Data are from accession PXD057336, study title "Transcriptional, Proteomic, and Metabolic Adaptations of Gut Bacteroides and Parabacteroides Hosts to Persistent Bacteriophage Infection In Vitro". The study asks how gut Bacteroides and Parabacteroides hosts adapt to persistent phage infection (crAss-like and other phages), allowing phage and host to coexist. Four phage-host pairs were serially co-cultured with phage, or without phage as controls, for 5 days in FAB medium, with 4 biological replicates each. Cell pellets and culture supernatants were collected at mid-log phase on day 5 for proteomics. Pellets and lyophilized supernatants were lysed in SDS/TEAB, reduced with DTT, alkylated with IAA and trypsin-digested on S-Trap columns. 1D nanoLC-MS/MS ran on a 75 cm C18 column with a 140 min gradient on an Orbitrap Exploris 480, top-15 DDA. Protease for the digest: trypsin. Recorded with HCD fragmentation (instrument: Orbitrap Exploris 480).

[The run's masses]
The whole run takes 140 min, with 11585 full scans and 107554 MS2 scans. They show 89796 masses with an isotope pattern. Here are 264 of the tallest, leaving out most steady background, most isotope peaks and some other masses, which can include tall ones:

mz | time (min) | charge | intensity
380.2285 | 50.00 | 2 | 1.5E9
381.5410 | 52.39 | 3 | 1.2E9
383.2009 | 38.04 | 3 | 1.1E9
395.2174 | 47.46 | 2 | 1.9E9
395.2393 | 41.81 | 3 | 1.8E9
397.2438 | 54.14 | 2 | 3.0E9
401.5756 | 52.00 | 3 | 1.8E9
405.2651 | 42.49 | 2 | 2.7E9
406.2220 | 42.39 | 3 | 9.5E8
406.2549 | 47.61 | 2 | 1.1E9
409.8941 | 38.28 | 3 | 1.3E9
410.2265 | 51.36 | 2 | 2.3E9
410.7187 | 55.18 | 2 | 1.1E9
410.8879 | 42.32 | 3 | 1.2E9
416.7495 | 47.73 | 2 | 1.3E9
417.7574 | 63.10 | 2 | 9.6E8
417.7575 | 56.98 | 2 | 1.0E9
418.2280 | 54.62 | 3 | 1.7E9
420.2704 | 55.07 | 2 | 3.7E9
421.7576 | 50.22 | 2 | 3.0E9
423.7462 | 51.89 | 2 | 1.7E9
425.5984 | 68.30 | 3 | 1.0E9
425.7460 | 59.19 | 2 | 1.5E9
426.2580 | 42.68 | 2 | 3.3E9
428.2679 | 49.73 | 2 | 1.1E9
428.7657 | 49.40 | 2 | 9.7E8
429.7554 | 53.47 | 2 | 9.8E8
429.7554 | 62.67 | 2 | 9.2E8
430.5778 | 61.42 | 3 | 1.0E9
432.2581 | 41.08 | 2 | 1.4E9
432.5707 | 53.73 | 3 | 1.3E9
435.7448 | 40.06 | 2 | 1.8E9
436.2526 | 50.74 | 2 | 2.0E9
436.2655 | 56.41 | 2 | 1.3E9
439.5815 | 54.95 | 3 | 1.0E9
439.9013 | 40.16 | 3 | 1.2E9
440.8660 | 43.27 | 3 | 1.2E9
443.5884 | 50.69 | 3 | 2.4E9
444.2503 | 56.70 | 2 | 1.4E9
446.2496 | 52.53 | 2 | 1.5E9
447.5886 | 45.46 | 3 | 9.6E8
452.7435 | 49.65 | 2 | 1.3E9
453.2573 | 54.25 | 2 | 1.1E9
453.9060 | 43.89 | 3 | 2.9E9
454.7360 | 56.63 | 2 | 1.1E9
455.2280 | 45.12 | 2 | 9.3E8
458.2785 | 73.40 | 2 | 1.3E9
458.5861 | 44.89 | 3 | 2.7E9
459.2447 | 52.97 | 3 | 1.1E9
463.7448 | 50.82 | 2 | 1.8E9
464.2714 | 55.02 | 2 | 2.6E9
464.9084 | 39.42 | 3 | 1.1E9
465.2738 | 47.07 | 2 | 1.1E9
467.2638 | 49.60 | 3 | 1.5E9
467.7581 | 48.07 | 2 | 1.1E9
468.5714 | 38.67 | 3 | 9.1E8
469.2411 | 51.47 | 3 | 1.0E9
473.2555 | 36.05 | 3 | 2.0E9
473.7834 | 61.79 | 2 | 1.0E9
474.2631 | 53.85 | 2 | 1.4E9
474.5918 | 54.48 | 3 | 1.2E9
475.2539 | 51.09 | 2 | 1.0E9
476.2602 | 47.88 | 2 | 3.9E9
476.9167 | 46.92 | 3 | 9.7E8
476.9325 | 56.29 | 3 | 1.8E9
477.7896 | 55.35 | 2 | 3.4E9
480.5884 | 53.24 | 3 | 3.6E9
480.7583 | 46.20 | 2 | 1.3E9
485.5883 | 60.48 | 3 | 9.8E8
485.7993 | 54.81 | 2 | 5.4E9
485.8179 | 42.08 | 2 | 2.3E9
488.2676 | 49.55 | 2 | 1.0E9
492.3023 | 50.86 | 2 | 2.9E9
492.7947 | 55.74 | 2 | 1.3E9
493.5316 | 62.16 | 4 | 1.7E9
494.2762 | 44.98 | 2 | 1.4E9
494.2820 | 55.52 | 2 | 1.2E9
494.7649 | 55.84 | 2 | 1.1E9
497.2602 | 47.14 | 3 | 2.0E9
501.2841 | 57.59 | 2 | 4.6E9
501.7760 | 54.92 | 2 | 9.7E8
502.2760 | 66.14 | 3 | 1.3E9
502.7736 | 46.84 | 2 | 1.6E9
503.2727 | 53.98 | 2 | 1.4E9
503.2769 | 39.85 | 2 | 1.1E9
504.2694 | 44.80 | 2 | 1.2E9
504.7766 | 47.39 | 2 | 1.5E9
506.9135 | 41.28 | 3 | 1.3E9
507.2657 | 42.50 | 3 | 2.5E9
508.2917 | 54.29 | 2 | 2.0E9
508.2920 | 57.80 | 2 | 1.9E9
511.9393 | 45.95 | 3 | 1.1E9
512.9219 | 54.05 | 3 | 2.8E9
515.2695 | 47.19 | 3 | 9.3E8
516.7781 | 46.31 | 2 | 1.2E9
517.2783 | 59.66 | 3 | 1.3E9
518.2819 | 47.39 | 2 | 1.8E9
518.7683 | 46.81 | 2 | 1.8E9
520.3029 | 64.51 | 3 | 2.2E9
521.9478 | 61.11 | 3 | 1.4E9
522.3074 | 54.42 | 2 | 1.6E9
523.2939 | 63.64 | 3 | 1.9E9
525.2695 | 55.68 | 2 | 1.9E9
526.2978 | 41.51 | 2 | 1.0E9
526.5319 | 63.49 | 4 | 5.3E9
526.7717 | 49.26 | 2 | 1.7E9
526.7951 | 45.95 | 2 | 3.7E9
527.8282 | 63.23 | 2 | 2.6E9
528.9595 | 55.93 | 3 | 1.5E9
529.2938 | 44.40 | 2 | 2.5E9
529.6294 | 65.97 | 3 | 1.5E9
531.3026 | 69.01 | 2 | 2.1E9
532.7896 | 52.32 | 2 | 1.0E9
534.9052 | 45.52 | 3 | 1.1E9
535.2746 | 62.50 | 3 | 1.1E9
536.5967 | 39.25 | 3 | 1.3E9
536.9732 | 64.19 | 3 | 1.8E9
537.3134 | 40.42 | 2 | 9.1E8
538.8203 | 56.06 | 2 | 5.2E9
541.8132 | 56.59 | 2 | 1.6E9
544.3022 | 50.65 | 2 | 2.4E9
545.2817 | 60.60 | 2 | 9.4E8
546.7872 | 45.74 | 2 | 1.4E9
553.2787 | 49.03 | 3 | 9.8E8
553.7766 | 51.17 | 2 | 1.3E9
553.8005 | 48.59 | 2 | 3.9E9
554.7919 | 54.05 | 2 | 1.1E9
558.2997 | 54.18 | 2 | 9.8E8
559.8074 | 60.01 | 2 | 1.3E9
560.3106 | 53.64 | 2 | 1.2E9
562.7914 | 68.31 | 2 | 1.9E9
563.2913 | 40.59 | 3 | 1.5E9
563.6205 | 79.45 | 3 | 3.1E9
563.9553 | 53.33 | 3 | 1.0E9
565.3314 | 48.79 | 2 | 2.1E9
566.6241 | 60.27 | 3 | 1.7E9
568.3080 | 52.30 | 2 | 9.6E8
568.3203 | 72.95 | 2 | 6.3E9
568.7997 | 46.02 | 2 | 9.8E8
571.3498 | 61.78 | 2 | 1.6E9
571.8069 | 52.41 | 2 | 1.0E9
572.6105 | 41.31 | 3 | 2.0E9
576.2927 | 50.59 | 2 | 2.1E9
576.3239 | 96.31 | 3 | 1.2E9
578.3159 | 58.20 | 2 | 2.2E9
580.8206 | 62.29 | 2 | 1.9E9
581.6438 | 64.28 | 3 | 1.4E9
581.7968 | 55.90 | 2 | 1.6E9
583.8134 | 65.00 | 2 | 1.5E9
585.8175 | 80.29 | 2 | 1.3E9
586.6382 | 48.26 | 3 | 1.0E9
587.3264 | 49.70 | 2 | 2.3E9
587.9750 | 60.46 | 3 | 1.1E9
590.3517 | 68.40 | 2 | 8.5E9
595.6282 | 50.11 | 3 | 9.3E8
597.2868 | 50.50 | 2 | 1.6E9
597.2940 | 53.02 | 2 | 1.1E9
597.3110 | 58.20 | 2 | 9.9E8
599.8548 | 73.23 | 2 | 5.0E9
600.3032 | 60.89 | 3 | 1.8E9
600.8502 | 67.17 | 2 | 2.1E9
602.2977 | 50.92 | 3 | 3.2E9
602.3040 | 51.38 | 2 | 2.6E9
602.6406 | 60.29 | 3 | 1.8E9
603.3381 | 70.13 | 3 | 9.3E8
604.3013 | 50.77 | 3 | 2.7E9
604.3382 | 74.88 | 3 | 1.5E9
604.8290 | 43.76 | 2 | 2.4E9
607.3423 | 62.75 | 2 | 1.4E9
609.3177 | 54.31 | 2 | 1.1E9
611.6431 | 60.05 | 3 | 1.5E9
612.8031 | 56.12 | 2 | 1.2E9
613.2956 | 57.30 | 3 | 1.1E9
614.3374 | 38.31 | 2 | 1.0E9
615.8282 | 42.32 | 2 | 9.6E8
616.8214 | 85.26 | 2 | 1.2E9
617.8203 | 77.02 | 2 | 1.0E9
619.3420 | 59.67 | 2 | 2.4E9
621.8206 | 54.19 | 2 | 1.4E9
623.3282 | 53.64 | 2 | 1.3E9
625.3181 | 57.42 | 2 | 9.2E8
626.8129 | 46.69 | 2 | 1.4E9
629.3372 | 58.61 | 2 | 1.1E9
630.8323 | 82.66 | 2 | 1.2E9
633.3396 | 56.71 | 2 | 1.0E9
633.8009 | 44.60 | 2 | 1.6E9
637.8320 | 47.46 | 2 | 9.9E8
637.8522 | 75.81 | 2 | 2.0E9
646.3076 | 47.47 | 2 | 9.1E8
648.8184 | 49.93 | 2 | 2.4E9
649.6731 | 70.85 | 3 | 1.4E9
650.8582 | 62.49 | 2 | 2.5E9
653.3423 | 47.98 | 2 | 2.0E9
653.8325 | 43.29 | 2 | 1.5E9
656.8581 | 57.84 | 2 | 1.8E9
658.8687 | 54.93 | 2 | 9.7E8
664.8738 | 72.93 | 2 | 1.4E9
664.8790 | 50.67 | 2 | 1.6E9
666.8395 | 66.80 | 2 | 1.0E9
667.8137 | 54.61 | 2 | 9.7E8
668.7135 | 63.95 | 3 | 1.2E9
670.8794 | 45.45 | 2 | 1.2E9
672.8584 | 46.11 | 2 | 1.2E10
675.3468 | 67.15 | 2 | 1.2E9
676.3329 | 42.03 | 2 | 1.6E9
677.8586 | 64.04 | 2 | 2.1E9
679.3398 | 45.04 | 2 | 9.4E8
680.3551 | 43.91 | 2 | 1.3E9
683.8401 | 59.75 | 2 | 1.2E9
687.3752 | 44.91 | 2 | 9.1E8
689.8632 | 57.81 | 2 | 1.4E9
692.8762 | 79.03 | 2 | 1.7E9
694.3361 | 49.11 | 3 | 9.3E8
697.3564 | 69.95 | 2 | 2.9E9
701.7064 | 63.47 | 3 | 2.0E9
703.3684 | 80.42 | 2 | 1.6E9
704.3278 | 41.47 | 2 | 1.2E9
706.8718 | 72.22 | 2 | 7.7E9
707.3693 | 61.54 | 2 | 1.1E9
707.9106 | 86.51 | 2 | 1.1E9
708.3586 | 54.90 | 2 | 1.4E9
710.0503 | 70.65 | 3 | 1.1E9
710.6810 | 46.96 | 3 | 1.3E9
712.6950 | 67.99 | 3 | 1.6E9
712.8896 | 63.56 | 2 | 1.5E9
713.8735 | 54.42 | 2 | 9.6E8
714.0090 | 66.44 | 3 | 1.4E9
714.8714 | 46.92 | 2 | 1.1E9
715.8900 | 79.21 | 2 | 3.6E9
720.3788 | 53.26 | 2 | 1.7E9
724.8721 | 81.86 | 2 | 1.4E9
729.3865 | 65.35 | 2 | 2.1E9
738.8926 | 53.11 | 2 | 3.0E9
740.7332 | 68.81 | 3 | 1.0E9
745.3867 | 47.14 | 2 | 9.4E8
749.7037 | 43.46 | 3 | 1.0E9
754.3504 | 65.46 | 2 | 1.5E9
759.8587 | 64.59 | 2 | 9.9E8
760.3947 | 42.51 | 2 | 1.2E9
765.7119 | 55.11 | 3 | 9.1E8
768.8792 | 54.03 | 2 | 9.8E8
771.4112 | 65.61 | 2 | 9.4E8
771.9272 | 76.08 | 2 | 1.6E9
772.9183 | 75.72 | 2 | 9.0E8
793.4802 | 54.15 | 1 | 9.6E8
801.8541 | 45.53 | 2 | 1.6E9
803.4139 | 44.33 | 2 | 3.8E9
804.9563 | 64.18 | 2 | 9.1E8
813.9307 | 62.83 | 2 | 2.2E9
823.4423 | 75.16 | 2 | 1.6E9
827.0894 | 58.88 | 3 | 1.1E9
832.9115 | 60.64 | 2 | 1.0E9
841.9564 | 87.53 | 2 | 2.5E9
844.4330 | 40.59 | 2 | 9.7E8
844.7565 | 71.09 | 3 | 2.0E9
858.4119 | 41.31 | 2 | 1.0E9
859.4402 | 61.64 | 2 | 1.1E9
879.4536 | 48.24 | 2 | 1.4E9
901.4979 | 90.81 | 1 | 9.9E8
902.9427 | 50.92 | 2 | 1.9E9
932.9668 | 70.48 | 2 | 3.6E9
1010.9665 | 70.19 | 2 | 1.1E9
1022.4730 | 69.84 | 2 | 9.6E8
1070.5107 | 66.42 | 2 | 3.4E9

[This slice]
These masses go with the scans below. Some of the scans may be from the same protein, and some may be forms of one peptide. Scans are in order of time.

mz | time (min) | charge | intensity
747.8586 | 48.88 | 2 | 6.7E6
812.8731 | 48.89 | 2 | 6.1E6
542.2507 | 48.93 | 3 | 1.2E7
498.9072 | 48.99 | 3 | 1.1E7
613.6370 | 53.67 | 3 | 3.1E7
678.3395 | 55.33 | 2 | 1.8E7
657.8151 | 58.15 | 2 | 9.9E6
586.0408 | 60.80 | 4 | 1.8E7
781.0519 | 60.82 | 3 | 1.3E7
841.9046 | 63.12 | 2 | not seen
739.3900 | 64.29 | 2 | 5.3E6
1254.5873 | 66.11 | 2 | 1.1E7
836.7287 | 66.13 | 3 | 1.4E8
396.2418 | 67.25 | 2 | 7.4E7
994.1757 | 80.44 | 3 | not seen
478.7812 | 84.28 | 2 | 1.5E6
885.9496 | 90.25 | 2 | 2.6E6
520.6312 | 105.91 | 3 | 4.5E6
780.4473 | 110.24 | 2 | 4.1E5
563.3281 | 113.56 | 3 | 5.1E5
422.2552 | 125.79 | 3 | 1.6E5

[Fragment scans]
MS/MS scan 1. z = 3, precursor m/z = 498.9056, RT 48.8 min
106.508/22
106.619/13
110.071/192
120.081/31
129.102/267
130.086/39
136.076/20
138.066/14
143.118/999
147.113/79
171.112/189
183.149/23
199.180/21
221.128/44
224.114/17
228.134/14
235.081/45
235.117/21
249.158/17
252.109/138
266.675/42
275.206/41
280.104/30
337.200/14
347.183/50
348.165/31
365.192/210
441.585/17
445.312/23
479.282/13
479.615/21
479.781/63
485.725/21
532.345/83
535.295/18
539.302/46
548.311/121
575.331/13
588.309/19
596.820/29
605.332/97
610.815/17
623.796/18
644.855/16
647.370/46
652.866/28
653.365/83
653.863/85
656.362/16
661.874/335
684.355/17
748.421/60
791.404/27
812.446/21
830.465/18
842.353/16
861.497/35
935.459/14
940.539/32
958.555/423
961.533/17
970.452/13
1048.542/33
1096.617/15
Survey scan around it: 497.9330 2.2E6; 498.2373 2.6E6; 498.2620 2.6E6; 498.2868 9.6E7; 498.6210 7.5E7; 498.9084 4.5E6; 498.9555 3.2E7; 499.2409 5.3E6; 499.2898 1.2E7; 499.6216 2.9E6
Sequence: TFYLKGDTDGYSK
ID confidence: 90%
Protein: beta-fructofuranosidase (HMPREF2531_00438, A0A139LU42, Bacteroides intestinalis)
Explained peaks:
129.102  y1-18
653.365  b5
147.113  y1
347.183  b6-17(2+)
221.128  a2
130.086  y1-17
120.081  imm. F
485.725  y9(2+)
136.076  imm. Y
623.796  y11(2+)
842.353  y8
970.452  y9
Probable co-eluting peptide: GLLNHPLTDSGLKK/3 at m/z 498.29, with b2 171.112, y2 275.206, y4 445.312, y5 532.345, b5 535.295, y6 647.370, y7 748.421, y8 861.497, y9 958.555, b10 1048.542

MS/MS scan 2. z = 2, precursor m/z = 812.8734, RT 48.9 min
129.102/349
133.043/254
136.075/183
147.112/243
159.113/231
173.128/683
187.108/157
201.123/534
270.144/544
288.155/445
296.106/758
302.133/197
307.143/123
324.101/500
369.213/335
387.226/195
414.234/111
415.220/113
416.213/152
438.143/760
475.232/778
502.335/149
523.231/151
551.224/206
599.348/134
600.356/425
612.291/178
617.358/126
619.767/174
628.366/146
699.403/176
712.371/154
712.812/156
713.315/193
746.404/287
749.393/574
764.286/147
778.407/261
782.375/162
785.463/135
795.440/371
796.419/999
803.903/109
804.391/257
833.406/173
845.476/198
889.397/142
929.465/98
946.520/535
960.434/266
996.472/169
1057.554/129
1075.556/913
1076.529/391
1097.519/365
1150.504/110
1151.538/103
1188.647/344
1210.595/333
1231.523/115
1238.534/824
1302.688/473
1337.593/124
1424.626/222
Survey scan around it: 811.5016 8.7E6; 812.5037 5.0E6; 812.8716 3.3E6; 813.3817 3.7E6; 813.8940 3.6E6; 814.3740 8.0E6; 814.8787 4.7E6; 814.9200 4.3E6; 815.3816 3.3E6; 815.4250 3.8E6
Sequence: SLSVYDANYHPAC(+57.02)K
ID confidence: 99%
Protein: DUF4143 domain-containing protein (EAJ06_07960, A0A4Q5HGZ9, Bacteroides intestinalis)
Explained peaks:
1238.534  y10
475.232  y4
173.128  a2
270.144  b3-18
201.123  b2
288.155  b3
129.102  y1-18
369.213  b4-18
960.434  y8
133.043  imm. C(cam)
147.112  y1
1424.626  y12
387.226  b4
713.315  y12(2+) iso1
136.075  imm. Y
612.291  y5
619.767  y10(2+)
712.812  y12(2+)
889.397  y7
1337.593  y11
307.143  y2
1150.504  b10
Probable co-eluting peptide: C(+57.02)YNIETVEDQKVK/2 at m/z 813.39, with b2 324.101, b3 438.143, y4 502.335, b4 551.224, y5 617.358, y6 746.404, y7 845.476, y8 946.520, y9 1075.556, y10 1188.647, y11 1302.688

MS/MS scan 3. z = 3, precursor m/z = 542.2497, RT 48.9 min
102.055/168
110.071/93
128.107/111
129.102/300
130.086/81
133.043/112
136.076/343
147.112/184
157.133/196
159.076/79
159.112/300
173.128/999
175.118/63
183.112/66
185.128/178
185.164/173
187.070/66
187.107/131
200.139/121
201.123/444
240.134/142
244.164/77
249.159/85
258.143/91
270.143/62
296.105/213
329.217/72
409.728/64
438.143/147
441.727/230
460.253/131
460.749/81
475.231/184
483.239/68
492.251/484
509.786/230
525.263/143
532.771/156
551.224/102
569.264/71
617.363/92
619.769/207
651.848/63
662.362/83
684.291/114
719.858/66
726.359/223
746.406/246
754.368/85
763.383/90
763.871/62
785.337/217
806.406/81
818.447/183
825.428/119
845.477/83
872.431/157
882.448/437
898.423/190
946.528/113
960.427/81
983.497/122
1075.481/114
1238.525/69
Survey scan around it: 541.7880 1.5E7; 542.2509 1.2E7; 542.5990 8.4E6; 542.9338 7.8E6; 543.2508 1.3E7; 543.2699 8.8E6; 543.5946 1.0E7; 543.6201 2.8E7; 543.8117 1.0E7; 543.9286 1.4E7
Same neutral mass as scan 2, in a different charge state and at about the same time. Shared peaks include that scan's b2, y1, y4, y8, y10 and y10(2+).
Sequence: SLSVYDANYHPAC(+57.02)K
ID confidence: 90%
Protein: DUF4143 domain-containing protein (EAJ06_07960, A0A4Q5HGZ9, Bacteroides intestinalis)
Explained peaks:
173.128  a2
201.123  b2
136.076  imm. Y
129.102  y1-18
619.769  y10(2+)
147.112  y1
475.231  y4
133.043  imm. C(cam)
110.071  imm. H
130.086  y1-17
960.427  y8
1238.525  y10
183.112  b2-18
270.143  b3-18
Probable co-eluting peptide: AIITDSYSGR/2 at m/z 541.78, with y1 175.118, b2 185.128, y5 569.264, y6 684.291, y7 785.337, y8 898.423

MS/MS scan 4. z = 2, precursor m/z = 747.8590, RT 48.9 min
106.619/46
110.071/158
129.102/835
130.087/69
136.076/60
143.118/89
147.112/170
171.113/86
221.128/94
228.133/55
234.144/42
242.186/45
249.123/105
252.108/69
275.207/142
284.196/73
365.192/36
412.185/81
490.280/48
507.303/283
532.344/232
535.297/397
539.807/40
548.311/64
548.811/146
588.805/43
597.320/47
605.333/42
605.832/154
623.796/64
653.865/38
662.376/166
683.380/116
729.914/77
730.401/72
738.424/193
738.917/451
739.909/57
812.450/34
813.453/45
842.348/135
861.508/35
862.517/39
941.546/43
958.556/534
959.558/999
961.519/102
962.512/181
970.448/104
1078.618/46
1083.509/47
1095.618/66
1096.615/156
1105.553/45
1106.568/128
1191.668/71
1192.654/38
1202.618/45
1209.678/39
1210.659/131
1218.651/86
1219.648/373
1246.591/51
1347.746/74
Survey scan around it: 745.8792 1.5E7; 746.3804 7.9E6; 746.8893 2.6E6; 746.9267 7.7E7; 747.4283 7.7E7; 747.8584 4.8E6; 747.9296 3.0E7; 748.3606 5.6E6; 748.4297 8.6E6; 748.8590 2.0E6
Same neutral mass as scan 1, at another charge and at about the same time. The peaks in common include scan 1's y1, y8, y9 and y11(2+).
Sequence: TFYLKGDTDGYSK
ID confidence: 90%
Protein: beta-fructofuranosidase (HMPREF2531_00438, A0A139LU42, Bacteroides intestinalis)
Explained peaks:
129.102  y1-18
147.112  y1
842.348  y8
249.123  b2
970.448  y9
221.128  a2
412.185  b3
130.087  y1-17
623.796  y11(2+)
136.076  imm. Y
1246.591  y11
234.144  y2
Probable co-eluting peptide: GLLNHPLTDSGLKK/2 at m/z 746.93, with b2 171.113, y2 275.207, b3 284.196, y5 532.344, b5 535.297, y9 958.556, y10 1095.618, b11 1105.553, b12 1218.651

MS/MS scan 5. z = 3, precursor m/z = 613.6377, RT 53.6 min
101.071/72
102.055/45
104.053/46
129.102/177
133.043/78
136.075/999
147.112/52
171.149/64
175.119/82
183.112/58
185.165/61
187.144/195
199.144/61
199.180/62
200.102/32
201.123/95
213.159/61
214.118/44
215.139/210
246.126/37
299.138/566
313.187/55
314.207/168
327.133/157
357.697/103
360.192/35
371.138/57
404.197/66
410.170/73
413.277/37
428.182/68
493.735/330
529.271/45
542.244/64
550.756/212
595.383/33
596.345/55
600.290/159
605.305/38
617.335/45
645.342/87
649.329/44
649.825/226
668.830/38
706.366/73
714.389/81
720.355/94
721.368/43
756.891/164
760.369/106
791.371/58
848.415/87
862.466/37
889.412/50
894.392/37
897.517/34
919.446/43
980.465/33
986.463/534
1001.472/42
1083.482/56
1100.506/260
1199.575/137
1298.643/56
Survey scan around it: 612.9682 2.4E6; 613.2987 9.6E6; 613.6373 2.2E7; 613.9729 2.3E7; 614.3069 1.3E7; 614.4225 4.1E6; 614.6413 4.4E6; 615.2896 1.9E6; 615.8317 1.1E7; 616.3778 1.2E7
Sequence: YYTIVVNPEDNNNKR
ID confidence: 99%
Protein: beta-fructofuranosidase (HMPREF2531_00438, A0A139LU42, Bacteroides intestinalis)
Explained peaks:
136.075  imm. Y
299.138  a2
986.463  y8
493.735  y8(2+)
1100.506  y9
649.825  y11(2+)
550.756  y9(2+)
215.139  int(TI)
187.144  int(TI-28)
314.207  int(TIV)
756.891  y13(2+)
600.290  y10(2+)
327.133  b2
1199.575  y10
760.369  y6
645.342  y5
175.119  y1
410.170  b3-18
706.366  y12(2+)
428.182  b3
171.149  int(VV-28)
542.244  y9-17(2+)
199.144  int(VV)
185.165  int(IV-28)
213.159  int(IV)
1298.643  y11
1083.482  y9-17
313.187  int(VVN)
889.412  y7
102.055  imm. E
214.118  int(VN)
413.277  int(TIVV)

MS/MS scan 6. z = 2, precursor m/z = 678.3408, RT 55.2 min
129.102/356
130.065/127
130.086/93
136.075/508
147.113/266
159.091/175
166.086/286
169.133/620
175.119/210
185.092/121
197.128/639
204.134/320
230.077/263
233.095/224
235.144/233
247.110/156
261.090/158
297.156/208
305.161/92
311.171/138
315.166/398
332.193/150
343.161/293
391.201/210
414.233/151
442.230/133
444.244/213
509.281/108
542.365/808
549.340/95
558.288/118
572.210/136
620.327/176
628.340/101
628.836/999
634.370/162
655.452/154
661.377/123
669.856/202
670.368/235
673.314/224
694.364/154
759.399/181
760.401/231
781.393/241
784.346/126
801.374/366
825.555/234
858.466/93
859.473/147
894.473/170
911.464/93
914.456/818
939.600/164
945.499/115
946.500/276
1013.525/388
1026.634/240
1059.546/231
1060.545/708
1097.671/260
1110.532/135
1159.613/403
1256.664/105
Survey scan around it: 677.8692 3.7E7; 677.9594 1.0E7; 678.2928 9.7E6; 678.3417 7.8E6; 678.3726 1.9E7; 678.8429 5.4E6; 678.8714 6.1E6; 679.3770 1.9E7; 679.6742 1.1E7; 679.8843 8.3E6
Sequence: GDGLVLQDNPAEK
ID confidence: 99%
Protein: Aspartate-semialdehyde dehydrogenase (asd, A0A139KUL1, Bacteroides intestinalis)
Explained peaks:
914.456  y8
315.166  a4
1013.525  y9
801.374  y7
129.102  y1-18
343.161  b4
147.113  y1
230.077  b3
673.314  y6
444.244  y4
414.233  a5
442.230  b5
784.346  y7-17
558.288  y5
130.086  y1-17
Probable co-eluting peptide: VPVNSVDQALQGK/2 at m/z 677.86, with b2 197.128, y2 204.134, y3 332.193, y7 759.399, y8 858.466, y9 945.499, y10 1059.546

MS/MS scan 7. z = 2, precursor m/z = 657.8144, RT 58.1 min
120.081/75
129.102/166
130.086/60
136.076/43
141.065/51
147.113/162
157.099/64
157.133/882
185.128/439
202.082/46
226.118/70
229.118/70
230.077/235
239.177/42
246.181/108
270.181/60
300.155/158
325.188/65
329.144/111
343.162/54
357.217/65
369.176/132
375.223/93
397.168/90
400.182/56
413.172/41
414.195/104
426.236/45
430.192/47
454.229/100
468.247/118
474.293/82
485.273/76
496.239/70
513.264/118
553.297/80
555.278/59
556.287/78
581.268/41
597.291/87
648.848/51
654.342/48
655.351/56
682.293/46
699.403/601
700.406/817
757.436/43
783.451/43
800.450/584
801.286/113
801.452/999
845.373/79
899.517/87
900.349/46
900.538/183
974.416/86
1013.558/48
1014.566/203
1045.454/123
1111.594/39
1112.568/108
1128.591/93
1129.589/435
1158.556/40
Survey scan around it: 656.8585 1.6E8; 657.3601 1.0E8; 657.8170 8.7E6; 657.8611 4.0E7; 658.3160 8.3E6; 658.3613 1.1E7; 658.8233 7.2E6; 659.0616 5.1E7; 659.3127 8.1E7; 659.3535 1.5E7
Sequence: GVLAEYTSTDMK
ID confidence: 90%
Protein: beta-fructofuranosidase (HMPREF2531_00438, A0A139LU42, Bacteroides intestinalis)
Explained peaks:
129.102  a2
147.113  y1
1045.454  y9
974.416  y8
845.373  y7
157.099  b2
130.086  y1-17
270.181  b3
136.076  imm. Y
581.268  y5
1158.556  y10
Probable co-eluting peptide: ALDNVTPQVEVK/2 at m/z 656.86, with b2 185.128, y2 246.181, b3 300.155, y3 375.223, y4 474.293, y6 699.403, y7 800.450, y8 899.517, y9 1013.558, y10 1128.591

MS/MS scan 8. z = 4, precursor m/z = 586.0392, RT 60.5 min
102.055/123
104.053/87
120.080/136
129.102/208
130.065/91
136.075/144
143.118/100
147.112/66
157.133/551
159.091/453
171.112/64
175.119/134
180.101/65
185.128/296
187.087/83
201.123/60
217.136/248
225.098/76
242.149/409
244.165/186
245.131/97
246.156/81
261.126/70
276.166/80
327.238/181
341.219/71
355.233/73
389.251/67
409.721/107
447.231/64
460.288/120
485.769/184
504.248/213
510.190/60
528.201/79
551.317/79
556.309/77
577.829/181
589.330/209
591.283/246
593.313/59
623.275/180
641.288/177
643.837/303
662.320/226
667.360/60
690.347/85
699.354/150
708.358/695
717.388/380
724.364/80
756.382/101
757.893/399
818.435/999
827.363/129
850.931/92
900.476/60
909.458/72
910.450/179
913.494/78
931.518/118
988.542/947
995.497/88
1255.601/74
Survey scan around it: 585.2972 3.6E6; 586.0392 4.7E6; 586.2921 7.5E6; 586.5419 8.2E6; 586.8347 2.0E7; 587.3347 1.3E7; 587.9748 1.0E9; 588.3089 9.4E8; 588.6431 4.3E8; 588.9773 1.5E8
Sequence: SHSESIWVETERPISVEEAR
ID confidence: 99%
Protein: Aspartate-semialdehyde dehydrogenase (asd, A0A139KUL1, Bacteroides intestinalis)
Explained peaks:
708.358  y12(2+)
159.091  imm. W
757.893  y13(2+)
643.837  y11(2+)
623.275  b6-18
910.450  b16-18(2+)
641.288  b6
699.354  y12-18(2+)
175.119  y1
827.363  b7
102.055  imm. E
850.931  y14(2+)
246.156  y2
528.201  b5
225.098  b2
510.190  b5-18
900.476  y8
593.313  y10(2+)
Probable co-eluting peptide: ALGLTQEALTR/2 at m/z 586.83, with b2 185.128, b3 242.149, y2 276.166, b4 355.233, y3 389.251, y4 460.288, y5 589.330, y6 717.388, y7 818.435, y8 931.518, y9 988.542

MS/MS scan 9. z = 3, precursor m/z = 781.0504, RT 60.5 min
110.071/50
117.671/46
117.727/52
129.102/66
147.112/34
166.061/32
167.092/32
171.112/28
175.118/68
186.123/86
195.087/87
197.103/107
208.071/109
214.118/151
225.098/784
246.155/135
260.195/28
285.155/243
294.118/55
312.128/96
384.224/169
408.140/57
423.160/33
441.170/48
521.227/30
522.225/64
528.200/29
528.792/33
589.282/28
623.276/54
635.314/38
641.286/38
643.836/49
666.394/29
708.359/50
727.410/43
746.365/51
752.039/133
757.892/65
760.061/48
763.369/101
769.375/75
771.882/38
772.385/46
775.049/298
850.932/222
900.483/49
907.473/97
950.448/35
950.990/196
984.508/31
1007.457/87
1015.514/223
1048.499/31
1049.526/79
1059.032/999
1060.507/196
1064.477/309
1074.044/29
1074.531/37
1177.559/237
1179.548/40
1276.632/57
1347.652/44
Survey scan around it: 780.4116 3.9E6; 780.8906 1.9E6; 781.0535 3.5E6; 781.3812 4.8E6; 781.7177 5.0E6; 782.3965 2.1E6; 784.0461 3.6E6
The same neutral mass as scan 8, in a different charge state and at about the same time. Shared peaks include scan 8's b6, y1, y2, y8, y11(2+), y12(2+), y13(2+) and y14(2+).
Sequence: SHSESIWVETERPISVEEAR
ID confidence: 99%
Protein: Aspartate-semialdehyde dehydrogenase (asd, A0A139KUL1, Bacteroides intestinalis)
Explained peaks:
1059.032  y18(2+)
225.098  b2
775.049  p-18(3+)
1015.514  y17(2+)
850.932  y14(2+)
950.990  y16(2+)
246.155  y2
752.039  y19(3+)
197.103  a2
907.473  y15(2+)
312.128  b3
175.118  y1
757.892  y13(2+)
294.118  b3-18
623.276  b6-18
708.359  y12(2+)
110.071  imm. H
643.836  y11(2+)
900.483  y8
441.170  b4
641.286  b6
423.160  b4-18
528.792  y9(2+)
1048.499  b18(2+)
528.200  b5
Probable co-eluting peptide: NVAVIGGGNTAMDSVR/2 at m/z 780.89, with b2 214.118, b3 285.155, b4 384.224, y10 1007.457, y11 1064.477, y12 1177.559, y13 1276.632

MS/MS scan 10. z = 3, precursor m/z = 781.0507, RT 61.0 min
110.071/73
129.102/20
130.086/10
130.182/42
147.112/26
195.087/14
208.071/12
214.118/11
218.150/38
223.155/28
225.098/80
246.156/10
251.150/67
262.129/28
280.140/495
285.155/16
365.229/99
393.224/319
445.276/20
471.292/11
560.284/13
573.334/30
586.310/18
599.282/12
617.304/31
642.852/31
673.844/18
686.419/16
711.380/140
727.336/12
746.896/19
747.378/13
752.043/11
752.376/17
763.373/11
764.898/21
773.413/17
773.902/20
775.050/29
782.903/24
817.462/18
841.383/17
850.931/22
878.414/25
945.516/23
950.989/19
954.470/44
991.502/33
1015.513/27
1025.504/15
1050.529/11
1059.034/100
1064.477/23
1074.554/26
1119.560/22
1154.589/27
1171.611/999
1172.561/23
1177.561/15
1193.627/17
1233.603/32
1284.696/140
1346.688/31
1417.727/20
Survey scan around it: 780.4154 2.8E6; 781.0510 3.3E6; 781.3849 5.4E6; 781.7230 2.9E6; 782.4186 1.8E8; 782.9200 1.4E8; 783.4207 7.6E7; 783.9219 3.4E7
Same precursor as scan 9 and at about the same time. The peaks in common include that scan's b2, y2, y14(2+), y16(2+), y17(2+), y18(2+) and y19(3+).
Sequence: SHSESIWVETERPISVEEAR
ID confidence: 90%
Protein: Aspartate-semialdehyde dehydrogenase (asd, A0A139KUL1, Bacteroides intestinalis)
Explained peaks:
1059.034  y18(2+)
225.098  b2
110.071  imm. H
775.050  p-18(3+)
1015.513  y17(2+)
850.931  y14(2+)
950.989  y16(2+)
752.376  y19(3+) iso1
752.043  y19(3+)
246.156  y2

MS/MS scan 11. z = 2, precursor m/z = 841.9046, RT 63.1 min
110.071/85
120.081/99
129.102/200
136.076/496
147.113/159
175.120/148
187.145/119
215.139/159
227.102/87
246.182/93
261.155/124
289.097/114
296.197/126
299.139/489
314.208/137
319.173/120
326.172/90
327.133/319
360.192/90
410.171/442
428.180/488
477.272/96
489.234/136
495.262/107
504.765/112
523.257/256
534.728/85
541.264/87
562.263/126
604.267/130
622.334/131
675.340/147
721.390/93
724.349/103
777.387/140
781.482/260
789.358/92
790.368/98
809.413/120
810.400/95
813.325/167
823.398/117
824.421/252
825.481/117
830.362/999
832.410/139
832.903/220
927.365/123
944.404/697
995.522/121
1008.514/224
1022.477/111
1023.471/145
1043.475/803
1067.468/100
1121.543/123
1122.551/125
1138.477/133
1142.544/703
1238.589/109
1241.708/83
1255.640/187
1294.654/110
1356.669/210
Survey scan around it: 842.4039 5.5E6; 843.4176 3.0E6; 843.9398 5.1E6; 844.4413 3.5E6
Against scan 5, the neutral mass is about 156.10 Da lighter. Recurring here: that scan's b2 and b3. Shifted by that mass: scan 5's y6 to 604.267 (y5 here), y8 to 830.362 (y7 here), y9 to 944.404 (y8 here), y10 to 1043.475 (y9 here), y11 to 1142.544 (y10 here).
Sequence: YYTIVVNPEDNNNK
ID confidence: 99%
Protein: beta-fructofuranosidase (HMPREF2531_00438, A0A139LU42, Bacteroides intestinalis)
Explained peaks:
830.362  y7
1043.475  y9
1142.544  y10
944.404  y8
136.076  imm. Y
299.139  a2
428.180  b3
410.171  b3-18
327.133  b2
523.257  b4-18
832.903  p-18(2+)
1356.669  y12
129.102  y1-18
215.139  int(TI)
147.113  y1
314.208  int(TIV)
604.267  y5
296.197  int(TIV-18)
261.155  y2
187.145  int(TI-28)
1238.589  y11-17
477.272  int(YTIV)
721.390  b6-18
541.264  b4
227.102  int(PE)

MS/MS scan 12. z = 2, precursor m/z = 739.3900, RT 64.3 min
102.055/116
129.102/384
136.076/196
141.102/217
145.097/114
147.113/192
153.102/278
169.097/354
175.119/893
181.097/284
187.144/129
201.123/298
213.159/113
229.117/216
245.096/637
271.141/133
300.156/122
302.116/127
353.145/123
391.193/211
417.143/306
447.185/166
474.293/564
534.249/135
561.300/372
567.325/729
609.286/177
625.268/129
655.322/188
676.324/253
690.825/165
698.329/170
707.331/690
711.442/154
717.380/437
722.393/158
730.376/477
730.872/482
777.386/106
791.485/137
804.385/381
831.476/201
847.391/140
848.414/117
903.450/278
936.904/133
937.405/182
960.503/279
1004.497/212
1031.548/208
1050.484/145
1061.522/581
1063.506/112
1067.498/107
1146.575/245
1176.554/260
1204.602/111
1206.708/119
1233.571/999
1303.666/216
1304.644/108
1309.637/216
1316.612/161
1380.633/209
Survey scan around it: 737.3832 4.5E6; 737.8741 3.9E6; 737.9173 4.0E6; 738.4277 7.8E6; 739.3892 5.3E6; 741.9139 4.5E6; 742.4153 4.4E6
Sequence: TAGDADRFGISLVR
ID confidence: 90%
Protein: beta-fructofuranosidase (HMPREF2531_00438, A0A139LU42, Bacteroides intestinalis)
Explained peaks:
175.119  y1
567.325  y10(2+)
474.293  y8(2+)
730.872  p-17(2+)
1303.666  b13
791.485  y7
145.097  a2
1204.602  b12

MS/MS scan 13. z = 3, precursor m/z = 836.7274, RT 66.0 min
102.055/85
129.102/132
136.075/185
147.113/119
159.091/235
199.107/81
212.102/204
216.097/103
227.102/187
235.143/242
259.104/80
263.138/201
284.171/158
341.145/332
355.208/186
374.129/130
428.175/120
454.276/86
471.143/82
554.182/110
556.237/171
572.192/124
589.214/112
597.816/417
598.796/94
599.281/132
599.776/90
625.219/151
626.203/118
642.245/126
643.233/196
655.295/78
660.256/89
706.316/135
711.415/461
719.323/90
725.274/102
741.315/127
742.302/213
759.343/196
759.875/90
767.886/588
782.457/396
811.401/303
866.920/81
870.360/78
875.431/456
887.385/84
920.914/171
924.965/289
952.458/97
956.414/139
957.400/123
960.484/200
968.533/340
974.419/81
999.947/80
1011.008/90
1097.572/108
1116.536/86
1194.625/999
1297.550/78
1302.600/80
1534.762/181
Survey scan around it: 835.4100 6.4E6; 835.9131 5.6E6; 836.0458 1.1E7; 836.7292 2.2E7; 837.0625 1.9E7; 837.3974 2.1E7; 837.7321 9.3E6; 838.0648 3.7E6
Sequence: SGNDNTAVGASPNEPEWAGSLVAHK
ID confidence: 99%
Protein: beta-fructofuranosidase (HMPREF2531_00438, A0A139LU42, Bacteroides intestinalis)
Explained peaks:
1194.625  y11
767.886  y14(2+)
711.415  y7
875.431  y17(2+)
597.816  y11(2+)
782.457  y8
968.533  y9
341.145  int(PNE)
811.401  y15(2+)
924.965  y18(2+)
159.091  imm. W
742.302  b8-17
212.102  int(PN)
960.484  y19(2+)
643.233  b7-17
227.102  int(EP)
355.208  y3
1534.762  y14
284.171  y2
956.414  b11-18
129.102  y1-18
374.129  b4
741.315  b8-18
642.245  b7-18
572.192  b6-17
428.175  int(SPNE)
147.113  y1
1097.572  y10
216.097  int(NT)
1011.008  y20(2+)
660.256  b7
454.276  y4
1116.536  y22-18(2+)
102.055  imm. E
887.385  b10
471.143  b5-17
974.419  b11
199.107  int(EP-28)
866.920  y17-17(2+)
259.104  b3
870.360  b10-17

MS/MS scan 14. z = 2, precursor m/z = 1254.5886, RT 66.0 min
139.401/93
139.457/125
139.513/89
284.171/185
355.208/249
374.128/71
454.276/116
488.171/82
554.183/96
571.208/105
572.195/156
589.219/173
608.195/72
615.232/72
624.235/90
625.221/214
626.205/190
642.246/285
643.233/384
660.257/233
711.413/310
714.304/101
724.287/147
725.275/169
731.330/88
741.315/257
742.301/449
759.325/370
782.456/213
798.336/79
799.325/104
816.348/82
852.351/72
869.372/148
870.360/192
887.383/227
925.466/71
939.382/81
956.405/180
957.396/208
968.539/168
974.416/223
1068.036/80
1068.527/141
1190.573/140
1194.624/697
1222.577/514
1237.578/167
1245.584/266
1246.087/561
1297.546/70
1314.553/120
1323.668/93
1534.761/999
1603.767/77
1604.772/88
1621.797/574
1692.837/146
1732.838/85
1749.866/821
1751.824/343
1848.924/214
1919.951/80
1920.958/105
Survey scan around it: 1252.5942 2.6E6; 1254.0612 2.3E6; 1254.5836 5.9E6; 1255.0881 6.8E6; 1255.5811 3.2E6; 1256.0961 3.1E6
Same neutral mass as scan 13, at another charge and at about the same time. Shared peaks include scan 13's b11, y2, y3, y4, y7, y8, y11 and y14.
Sequence: SGNDNTAVGASPNEPEWAGSLVAHK
ID confidence: 99%
Protein: beta-fructofuranosidase (HMPREF2531_00438, A0A139LU42, Bacteroides intestinalis)
Explained peaks:
1534.761  y14
1749.866  y17
1194.624  y11
1621.797  y15
1246.087  p-18(2+) iso1
742.301  b8-17
643.233  b7-17
759.325  b8
711.413  y7
642.246  b7-18
1245.584  p-18(2+)
741.315  b8-18
355.208  y3
660.257  b7
887.383  b10
974.416  b11
1848.924  y18
782.456  y8
957.396  b11-17
870.360  b10-17
284.171  y2
956.405  b11-18
589.219  b6
572.195  b6-17
869.372  b10-18
1692.837  y16
1314.553  b14
454.276  y4
571.208  b6-18
1920.958  y19 iso1
799.325  b9-17
1323.668  y12
1604.772  y15-17
731.330  a8
1732.838  y17-17
488.171  b5
816.348  b9
1068.036  y21(2+)
1919.951  y19
798.336  b9-18
374.128  b4

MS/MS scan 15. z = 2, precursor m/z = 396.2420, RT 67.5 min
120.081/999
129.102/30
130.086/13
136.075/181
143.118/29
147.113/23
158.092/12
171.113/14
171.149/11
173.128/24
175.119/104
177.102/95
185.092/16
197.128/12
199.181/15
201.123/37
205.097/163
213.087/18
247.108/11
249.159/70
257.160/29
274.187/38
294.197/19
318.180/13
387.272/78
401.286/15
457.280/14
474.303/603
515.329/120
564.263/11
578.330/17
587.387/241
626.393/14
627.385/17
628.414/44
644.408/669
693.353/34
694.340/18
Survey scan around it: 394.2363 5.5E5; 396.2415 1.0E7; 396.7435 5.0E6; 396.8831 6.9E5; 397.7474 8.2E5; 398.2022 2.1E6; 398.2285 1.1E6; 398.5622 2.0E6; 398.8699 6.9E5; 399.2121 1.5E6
Sequence: FGISLVR
ID confidence: 99%
Protein: beta-fructofuranosidase (HMPREF2531_00438, A0A139LU42, Bacteroides intestinalis)
Explained peaks:
120.081  imm. F
644.408  y6
474.303  y4
587.387  y5
205.097  b2
175.119  y1
177.102  a2
387.272  y3
274.187  y2
201.123  int(IS)
143.118  int(GI-28)
257.160  y2-17
173.128  int(IS-28)
294.197  y5(2+)
627.385  y6-17
457.280  y4-17
171.113  int(GI)
626.393  y6-18
318.180  b3
158.092  y1-17

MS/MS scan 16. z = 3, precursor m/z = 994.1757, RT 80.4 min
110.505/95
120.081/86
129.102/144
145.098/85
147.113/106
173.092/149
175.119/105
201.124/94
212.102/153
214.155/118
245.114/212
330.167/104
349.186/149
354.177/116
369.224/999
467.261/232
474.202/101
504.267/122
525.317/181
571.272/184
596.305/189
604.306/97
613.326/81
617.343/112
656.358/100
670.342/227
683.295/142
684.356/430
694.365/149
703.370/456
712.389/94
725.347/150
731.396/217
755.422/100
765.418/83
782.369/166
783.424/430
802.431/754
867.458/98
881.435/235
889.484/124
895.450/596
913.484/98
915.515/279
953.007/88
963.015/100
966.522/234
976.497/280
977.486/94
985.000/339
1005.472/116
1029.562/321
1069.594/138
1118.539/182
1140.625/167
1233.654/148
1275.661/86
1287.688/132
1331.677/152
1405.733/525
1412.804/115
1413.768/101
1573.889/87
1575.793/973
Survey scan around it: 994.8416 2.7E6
Sequence: unknown

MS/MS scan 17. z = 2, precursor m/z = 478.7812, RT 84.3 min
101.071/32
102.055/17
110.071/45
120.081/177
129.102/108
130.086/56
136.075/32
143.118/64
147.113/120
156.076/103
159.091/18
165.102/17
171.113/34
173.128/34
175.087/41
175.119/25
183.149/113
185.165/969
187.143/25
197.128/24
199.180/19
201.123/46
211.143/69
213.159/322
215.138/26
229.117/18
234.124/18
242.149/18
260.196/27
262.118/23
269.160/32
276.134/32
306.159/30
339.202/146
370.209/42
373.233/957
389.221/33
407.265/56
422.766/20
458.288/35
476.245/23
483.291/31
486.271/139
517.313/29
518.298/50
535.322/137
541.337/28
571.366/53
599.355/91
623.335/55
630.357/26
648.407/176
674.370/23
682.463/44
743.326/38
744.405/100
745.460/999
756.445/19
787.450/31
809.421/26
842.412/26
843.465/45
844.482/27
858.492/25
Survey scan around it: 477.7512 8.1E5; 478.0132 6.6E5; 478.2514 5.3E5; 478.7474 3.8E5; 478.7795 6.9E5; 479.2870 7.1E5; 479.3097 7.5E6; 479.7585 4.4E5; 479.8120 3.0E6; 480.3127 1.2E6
Sequence: IVNFLTLH
ID confidence: 99%
Protein: DUF4143 domain-containing protein (EAJ06_07960, A0A4Q5HGZ9, Bacteroides intestinalis)
Explained peaks:
185.165  a2
213.159  b2
120.081  imm. F
156.076  y1
744.405  y6
110.071  imm. H
843.465  y7
370.209  y3
269.160  y2
483.291  y4
630.357  y5
242.149  y4(2+)
Probable co-eluting peptide: IVPLQFLK/2 at m/z 479.31, with y1 147.113, y2 260.196, y3 407.265, y4 535.322, y5 648.407, y6 745.460

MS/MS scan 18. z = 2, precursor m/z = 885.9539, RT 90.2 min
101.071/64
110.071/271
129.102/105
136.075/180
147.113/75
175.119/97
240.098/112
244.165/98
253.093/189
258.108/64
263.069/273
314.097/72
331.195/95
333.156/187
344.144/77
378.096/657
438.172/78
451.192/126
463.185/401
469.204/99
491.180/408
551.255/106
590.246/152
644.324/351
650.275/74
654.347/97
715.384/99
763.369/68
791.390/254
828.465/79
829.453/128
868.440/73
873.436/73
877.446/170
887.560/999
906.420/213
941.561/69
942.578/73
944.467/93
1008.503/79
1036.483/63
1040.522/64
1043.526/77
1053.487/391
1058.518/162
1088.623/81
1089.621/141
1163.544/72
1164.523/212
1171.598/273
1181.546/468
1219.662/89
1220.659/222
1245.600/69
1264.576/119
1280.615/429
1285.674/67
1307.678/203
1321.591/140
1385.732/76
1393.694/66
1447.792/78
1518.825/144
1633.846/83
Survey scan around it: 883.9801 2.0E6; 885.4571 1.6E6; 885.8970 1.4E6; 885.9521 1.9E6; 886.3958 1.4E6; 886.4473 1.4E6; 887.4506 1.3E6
Sequence: EQQTILNAYTLDFSK
ID confidence: 90%
Next best: HDANIMFLIQQANVR via the M+1 peak (confidence 5%)
Another sequence also explains some of the peaks.
Protein: DUF4143 domain-containing protein (EAJ06_07960, A0A4Q5HGZ9, Bacteroides intestinalis)
Explained peaks (top candidate):
1171.598  y10
136.075  imm. Y
1058.518  y9
240.098  b2-18
129.102  y1-18
469.204  b4-18
944.467  y8
1385.732  y12
147.113  y1
873.436  y7
258.108  b2
101.071  imm. Q
Probable co-eluting peptide: M(+15.99)DDIVQFDFPTDSPK/2 at m/z 885.90, with y2 244.165, b2 263.069, y3 331.195, b3 378.096, b4 491.180, b5 590.246, y6 644.324, y7 791.390, y8 906.420, y9 1053.487, y10 1181.546, y11 1280.615, y12 1393.694

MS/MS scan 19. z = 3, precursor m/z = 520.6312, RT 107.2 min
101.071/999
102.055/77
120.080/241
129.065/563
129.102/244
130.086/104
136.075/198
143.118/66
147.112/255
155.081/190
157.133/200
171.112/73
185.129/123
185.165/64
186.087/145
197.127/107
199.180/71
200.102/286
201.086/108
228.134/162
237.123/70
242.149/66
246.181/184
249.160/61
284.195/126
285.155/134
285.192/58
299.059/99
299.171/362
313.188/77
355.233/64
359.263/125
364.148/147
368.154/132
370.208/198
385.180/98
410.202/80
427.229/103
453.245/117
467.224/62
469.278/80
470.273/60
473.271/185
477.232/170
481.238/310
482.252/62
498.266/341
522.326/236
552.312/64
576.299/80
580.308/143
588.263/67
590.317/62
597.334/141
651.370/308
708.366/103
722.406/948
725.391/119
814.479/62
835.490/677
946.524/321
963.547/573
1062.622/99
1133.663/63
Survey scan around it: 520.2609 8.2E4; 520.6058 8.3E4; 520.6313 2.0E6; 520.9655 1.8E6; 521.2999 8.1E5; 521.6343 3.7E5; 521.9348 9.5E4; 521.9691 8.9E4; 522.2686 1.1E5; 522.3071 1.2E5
Sequence: GAALNAVQIAEYLVK
ID confidence: 99%
Protein: Aspartate-semialdehyde dehydrogenase (asd, A0A139KUL1, Bacteroides intestinalis)
Explained peaks:
101.071  a2
722.406  y6
835.490  y7
963.547  y8
129.065  b2
299.171  int(ALN)
498.266  b6
946.524  y8-17
481.238  b6-17
651.370  y5
200.102  b3
147.112  y1
129.102  y1-18
522.326  y4
157.133  int(AL-28)
136.075  imm. Y
370.208  int(AALN)
473.271  y8-18(2+)
246.181  y2
477.232  int(IAEY)
228.134  int(LN)
364.148  int(AEY)
186.087  int(NA)
580.308  b7-17
597.334  b7
285.155  int(NAV)
359.263  y3
185.129  int(AL)
725.391  b8
201.086  int(AE)
130.086  y1-17
708.366  b8-17
427.229  b5
1062.622  y9
410.202  b5-17
102.055  imm. E
313.188  b4
171.112  int(AV)
143.118  int(AV-28)
242.149  int(QI)
1133.663  y10
470.273  a6
285.192  a4

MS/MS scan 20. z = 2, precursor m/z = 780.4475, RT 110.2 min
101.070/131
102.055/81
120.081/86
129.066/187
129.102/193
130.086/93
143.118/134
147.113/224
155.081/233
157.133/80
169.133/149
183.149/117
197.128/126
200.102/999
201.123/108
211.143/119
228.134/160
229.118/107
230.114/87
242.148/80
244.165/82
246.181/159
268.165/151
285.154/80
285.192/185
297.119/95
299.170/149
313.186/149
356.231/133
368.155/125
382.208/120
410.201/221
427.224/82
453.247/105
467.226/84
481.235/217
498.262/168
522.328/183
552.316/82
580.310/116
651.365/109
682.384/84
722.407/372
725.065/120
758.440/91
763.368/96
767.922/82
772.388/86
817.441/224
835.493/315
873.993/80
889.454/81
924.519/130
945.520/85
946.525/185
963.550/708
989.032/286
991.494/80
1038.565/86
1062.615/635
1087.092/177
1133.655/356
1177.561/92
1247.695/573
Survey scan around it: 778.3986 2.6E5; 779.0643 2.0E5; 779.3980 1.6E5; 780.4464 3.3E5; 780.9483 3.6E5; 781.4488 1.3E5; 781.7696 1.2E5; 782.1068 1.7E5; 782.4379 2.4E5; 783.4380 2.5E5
Same neutral mass as scan 19, at another charge, but 3 min later. Recurring here: that scan's y2, y4, y5, y6, y7, y8, y9 and y10.
Sequence: GAALNAVQIAEYLVK
ID confidence: 90%
Protein: Aspartate-semialdehyde dehydrogenase (asd, A0A139KUL1, Bacteroides intestinalis)
Explained peaks:
200.102  b3
963.550  y8
1062.615  y9
1247.695  y11
722.407  y6
1133.655  y10
835.493  y7
147.113  y1
410.201  b5-17
481.235  b6-17
129.102  y1-18
129.066  b2
285.192  a4
946.525  y8-17
522.328  y4
498.262  b6
228.134  int(LN)
246.181  y2
299.170  int(ALN)
313.186  b4
101.070  a2
580.310  b7-17
651.365  y5
130.086  y1-17
1038.565  b11
427.224  b5
102.055  imm. E
242.148  int(QI)
285.154  int(NAV)

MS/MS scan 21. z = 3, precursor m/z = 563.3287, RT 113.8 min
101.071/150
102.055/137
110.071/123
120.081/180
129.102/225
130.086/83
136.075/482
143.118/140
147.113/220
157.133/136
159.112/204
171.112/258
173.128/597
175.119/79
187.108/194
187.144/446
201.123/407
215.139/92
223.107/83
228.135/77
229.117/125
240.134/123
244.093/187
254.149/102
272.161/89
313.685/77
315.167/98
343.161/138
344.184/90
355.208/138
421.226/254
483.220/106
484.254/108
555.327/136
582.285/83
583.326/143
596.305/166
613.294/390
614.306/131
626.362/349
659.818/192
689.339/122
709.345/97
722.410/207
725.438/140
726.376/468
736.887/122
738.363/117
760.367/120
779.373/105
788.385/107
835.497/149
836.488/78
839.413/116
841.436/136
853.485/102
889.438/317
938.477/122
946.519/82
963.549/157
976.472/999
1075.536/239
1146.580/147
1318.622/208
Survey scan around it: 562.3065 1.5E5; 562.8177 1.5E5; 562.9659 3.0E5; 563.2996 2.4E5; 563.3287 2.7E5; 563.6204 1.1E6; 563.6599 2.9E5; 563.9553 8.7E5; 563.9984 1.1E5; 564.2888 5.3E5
Against scan 20, the neutral mass is about 128.08 Da heavier. Shared peaks include that scan's y1, y6, y7 and y8.
Sequence: KGAALNAVQIAEYLVK
ID confidence: 90%
Protein: Aspartate-semialdehyde dehydrogenase (asd, A0A139KUL1, Bacteroides intestinalis)
Explained peaks:
136.075  imm. Y
626.362  b7
129.102  y1-18
147.113  y1
722.410  y6
120.081  b3-18(2+)
963.549  y8
101.071  imm. Q
835.497  y7
725.438  b8
102.055  imm. E
555.327  b6
240.134  b3-17
853.485  b9
130.086  y1-17
946.519  y8-17
313.685  b7(2+)
Probable co-eluting peptide: IGTVGDAVSYIEEHAK/3 at m/z 563.62, with b2 171.112, b3 272.161, y3 355.208, y4 484.254, y5 613.294, y6 726.376, y7 889.438, y8 976.472, y9 1075.536, y10 1146.580, y12 1318.622

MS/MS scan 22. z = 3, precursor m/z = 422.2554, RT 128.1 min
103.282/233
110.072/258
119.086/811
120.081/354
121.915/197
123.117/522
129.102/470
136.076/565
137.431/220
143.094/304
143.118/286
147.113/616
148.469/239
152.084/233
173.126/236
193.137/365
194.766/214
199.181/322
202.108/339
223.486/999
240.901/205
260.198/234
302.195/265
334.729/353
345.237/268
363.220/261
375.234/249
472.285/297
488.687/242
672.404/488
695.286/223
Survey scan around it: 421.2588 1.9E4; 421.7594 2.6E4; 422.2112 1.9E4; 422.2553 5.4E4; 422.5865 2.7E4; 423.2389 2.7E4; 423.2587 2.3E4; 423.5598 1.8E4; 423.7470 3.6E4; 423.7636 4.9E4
Sequence: unassigned

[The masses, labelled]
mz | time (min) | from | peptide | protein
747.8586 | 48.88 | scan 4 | TFYLKGDTDGYSK | beta-fructofuranosidase (A0A139LU42)
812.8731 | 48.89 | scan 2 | SLSVYDANYHPAC(+57.02)K | DUF4143 domain-containing protein (A0A4Q5HGZ9)
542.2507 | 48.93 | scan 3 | SLSVYDANYHPAC(+57.02)K | DUF4143 domain-containing protein (A0A4Q5HGZ9)
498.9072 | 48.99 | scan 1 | TFYLKGDTDGYSK | beta-fructofuranosidase (A0A139LU42)
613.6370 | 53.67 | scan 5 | YYTIVVNPEDNNNKR | beta-fructofuranosidase (A0A139LU42)
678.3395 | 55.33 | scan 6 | GDGLVLQDNPAEK | asd
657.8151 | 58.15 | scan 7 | GVLAEYTSTDMK | beta-fructofuranosidase (A0A139LU42)
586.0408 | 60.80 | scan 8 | SHSESIWVETERPISVEEAR | asd
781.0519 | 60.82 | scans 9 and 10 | SHSESIWVETERPISVEEAR | asd
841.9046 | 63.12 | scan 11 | YYTIVVNPEDNNNK | beta-fructofuranosidase (A0A139LU42)
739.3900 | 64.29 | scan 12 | TAGDADRFGISLVR | beta-fructofuranosidase (A0A139LU42)
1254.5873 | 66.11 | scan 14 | SGNDNTAVGASPNEPEWAGSLVAHK | beta-fructofuranosidase (A0A139LU42)
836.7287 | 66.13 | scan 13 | SGNDNTAVGASPNEPEWAGSLVAHK | beta-fructofuranosidase (A0A139LU42)
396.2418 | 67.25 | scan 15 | FGISLVR | beta-fructofuranosidase (A0A139LU42)
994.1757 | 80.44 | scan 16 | unknown | -
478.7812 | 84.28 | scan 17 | IVNFLTLH | DUF4143 domain-containing protein (A0A4Q5HGZ9)
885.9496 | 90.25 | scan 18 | EQQTILNAYTLDFSK | DUF4143 domain-containing protein (A0A4Q5HGZ9)
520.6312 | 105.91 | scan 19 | GAALNAVQIAEYLVK | asd
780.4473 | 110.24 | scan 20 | GAALNAVQIAEYLVK | asd
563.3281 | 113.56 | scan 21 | KGAALNAVQIAEYLVK | asd
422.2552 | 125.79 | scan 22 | unknown | -

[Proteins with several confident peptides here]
- Scans 1, 4, 5, 7, 11, 12, 13, 14 and 15: 7 peptides of beta-fructofuranosidase (HMPREF2531_00438, A0A139LU42, Bacteroides intestinalis). These scans cover residues 173-185, 213-224, 324-348, 416-429 and 436-450 of its 533 residues.
- Scans 2, 3, 17 and 18: 3 peptides of DUF4143 domain-containing protein (EAJ06_07960, A0A4Q5HGZ9, Bacteroides intestinalis). These scans cover residues 214-228, 393-406 and 434-441 of its 441 residues.
- Scans 6, 8, 9, 10, 19, 20 and 21: 4 peptides of Aspartate-semialdehyde dehydrogenase (asd, A0A139KUL1, Bacteroides intestinalis). These scans cover residues 239-258, 264-276 and 316-331 of its 335 residues.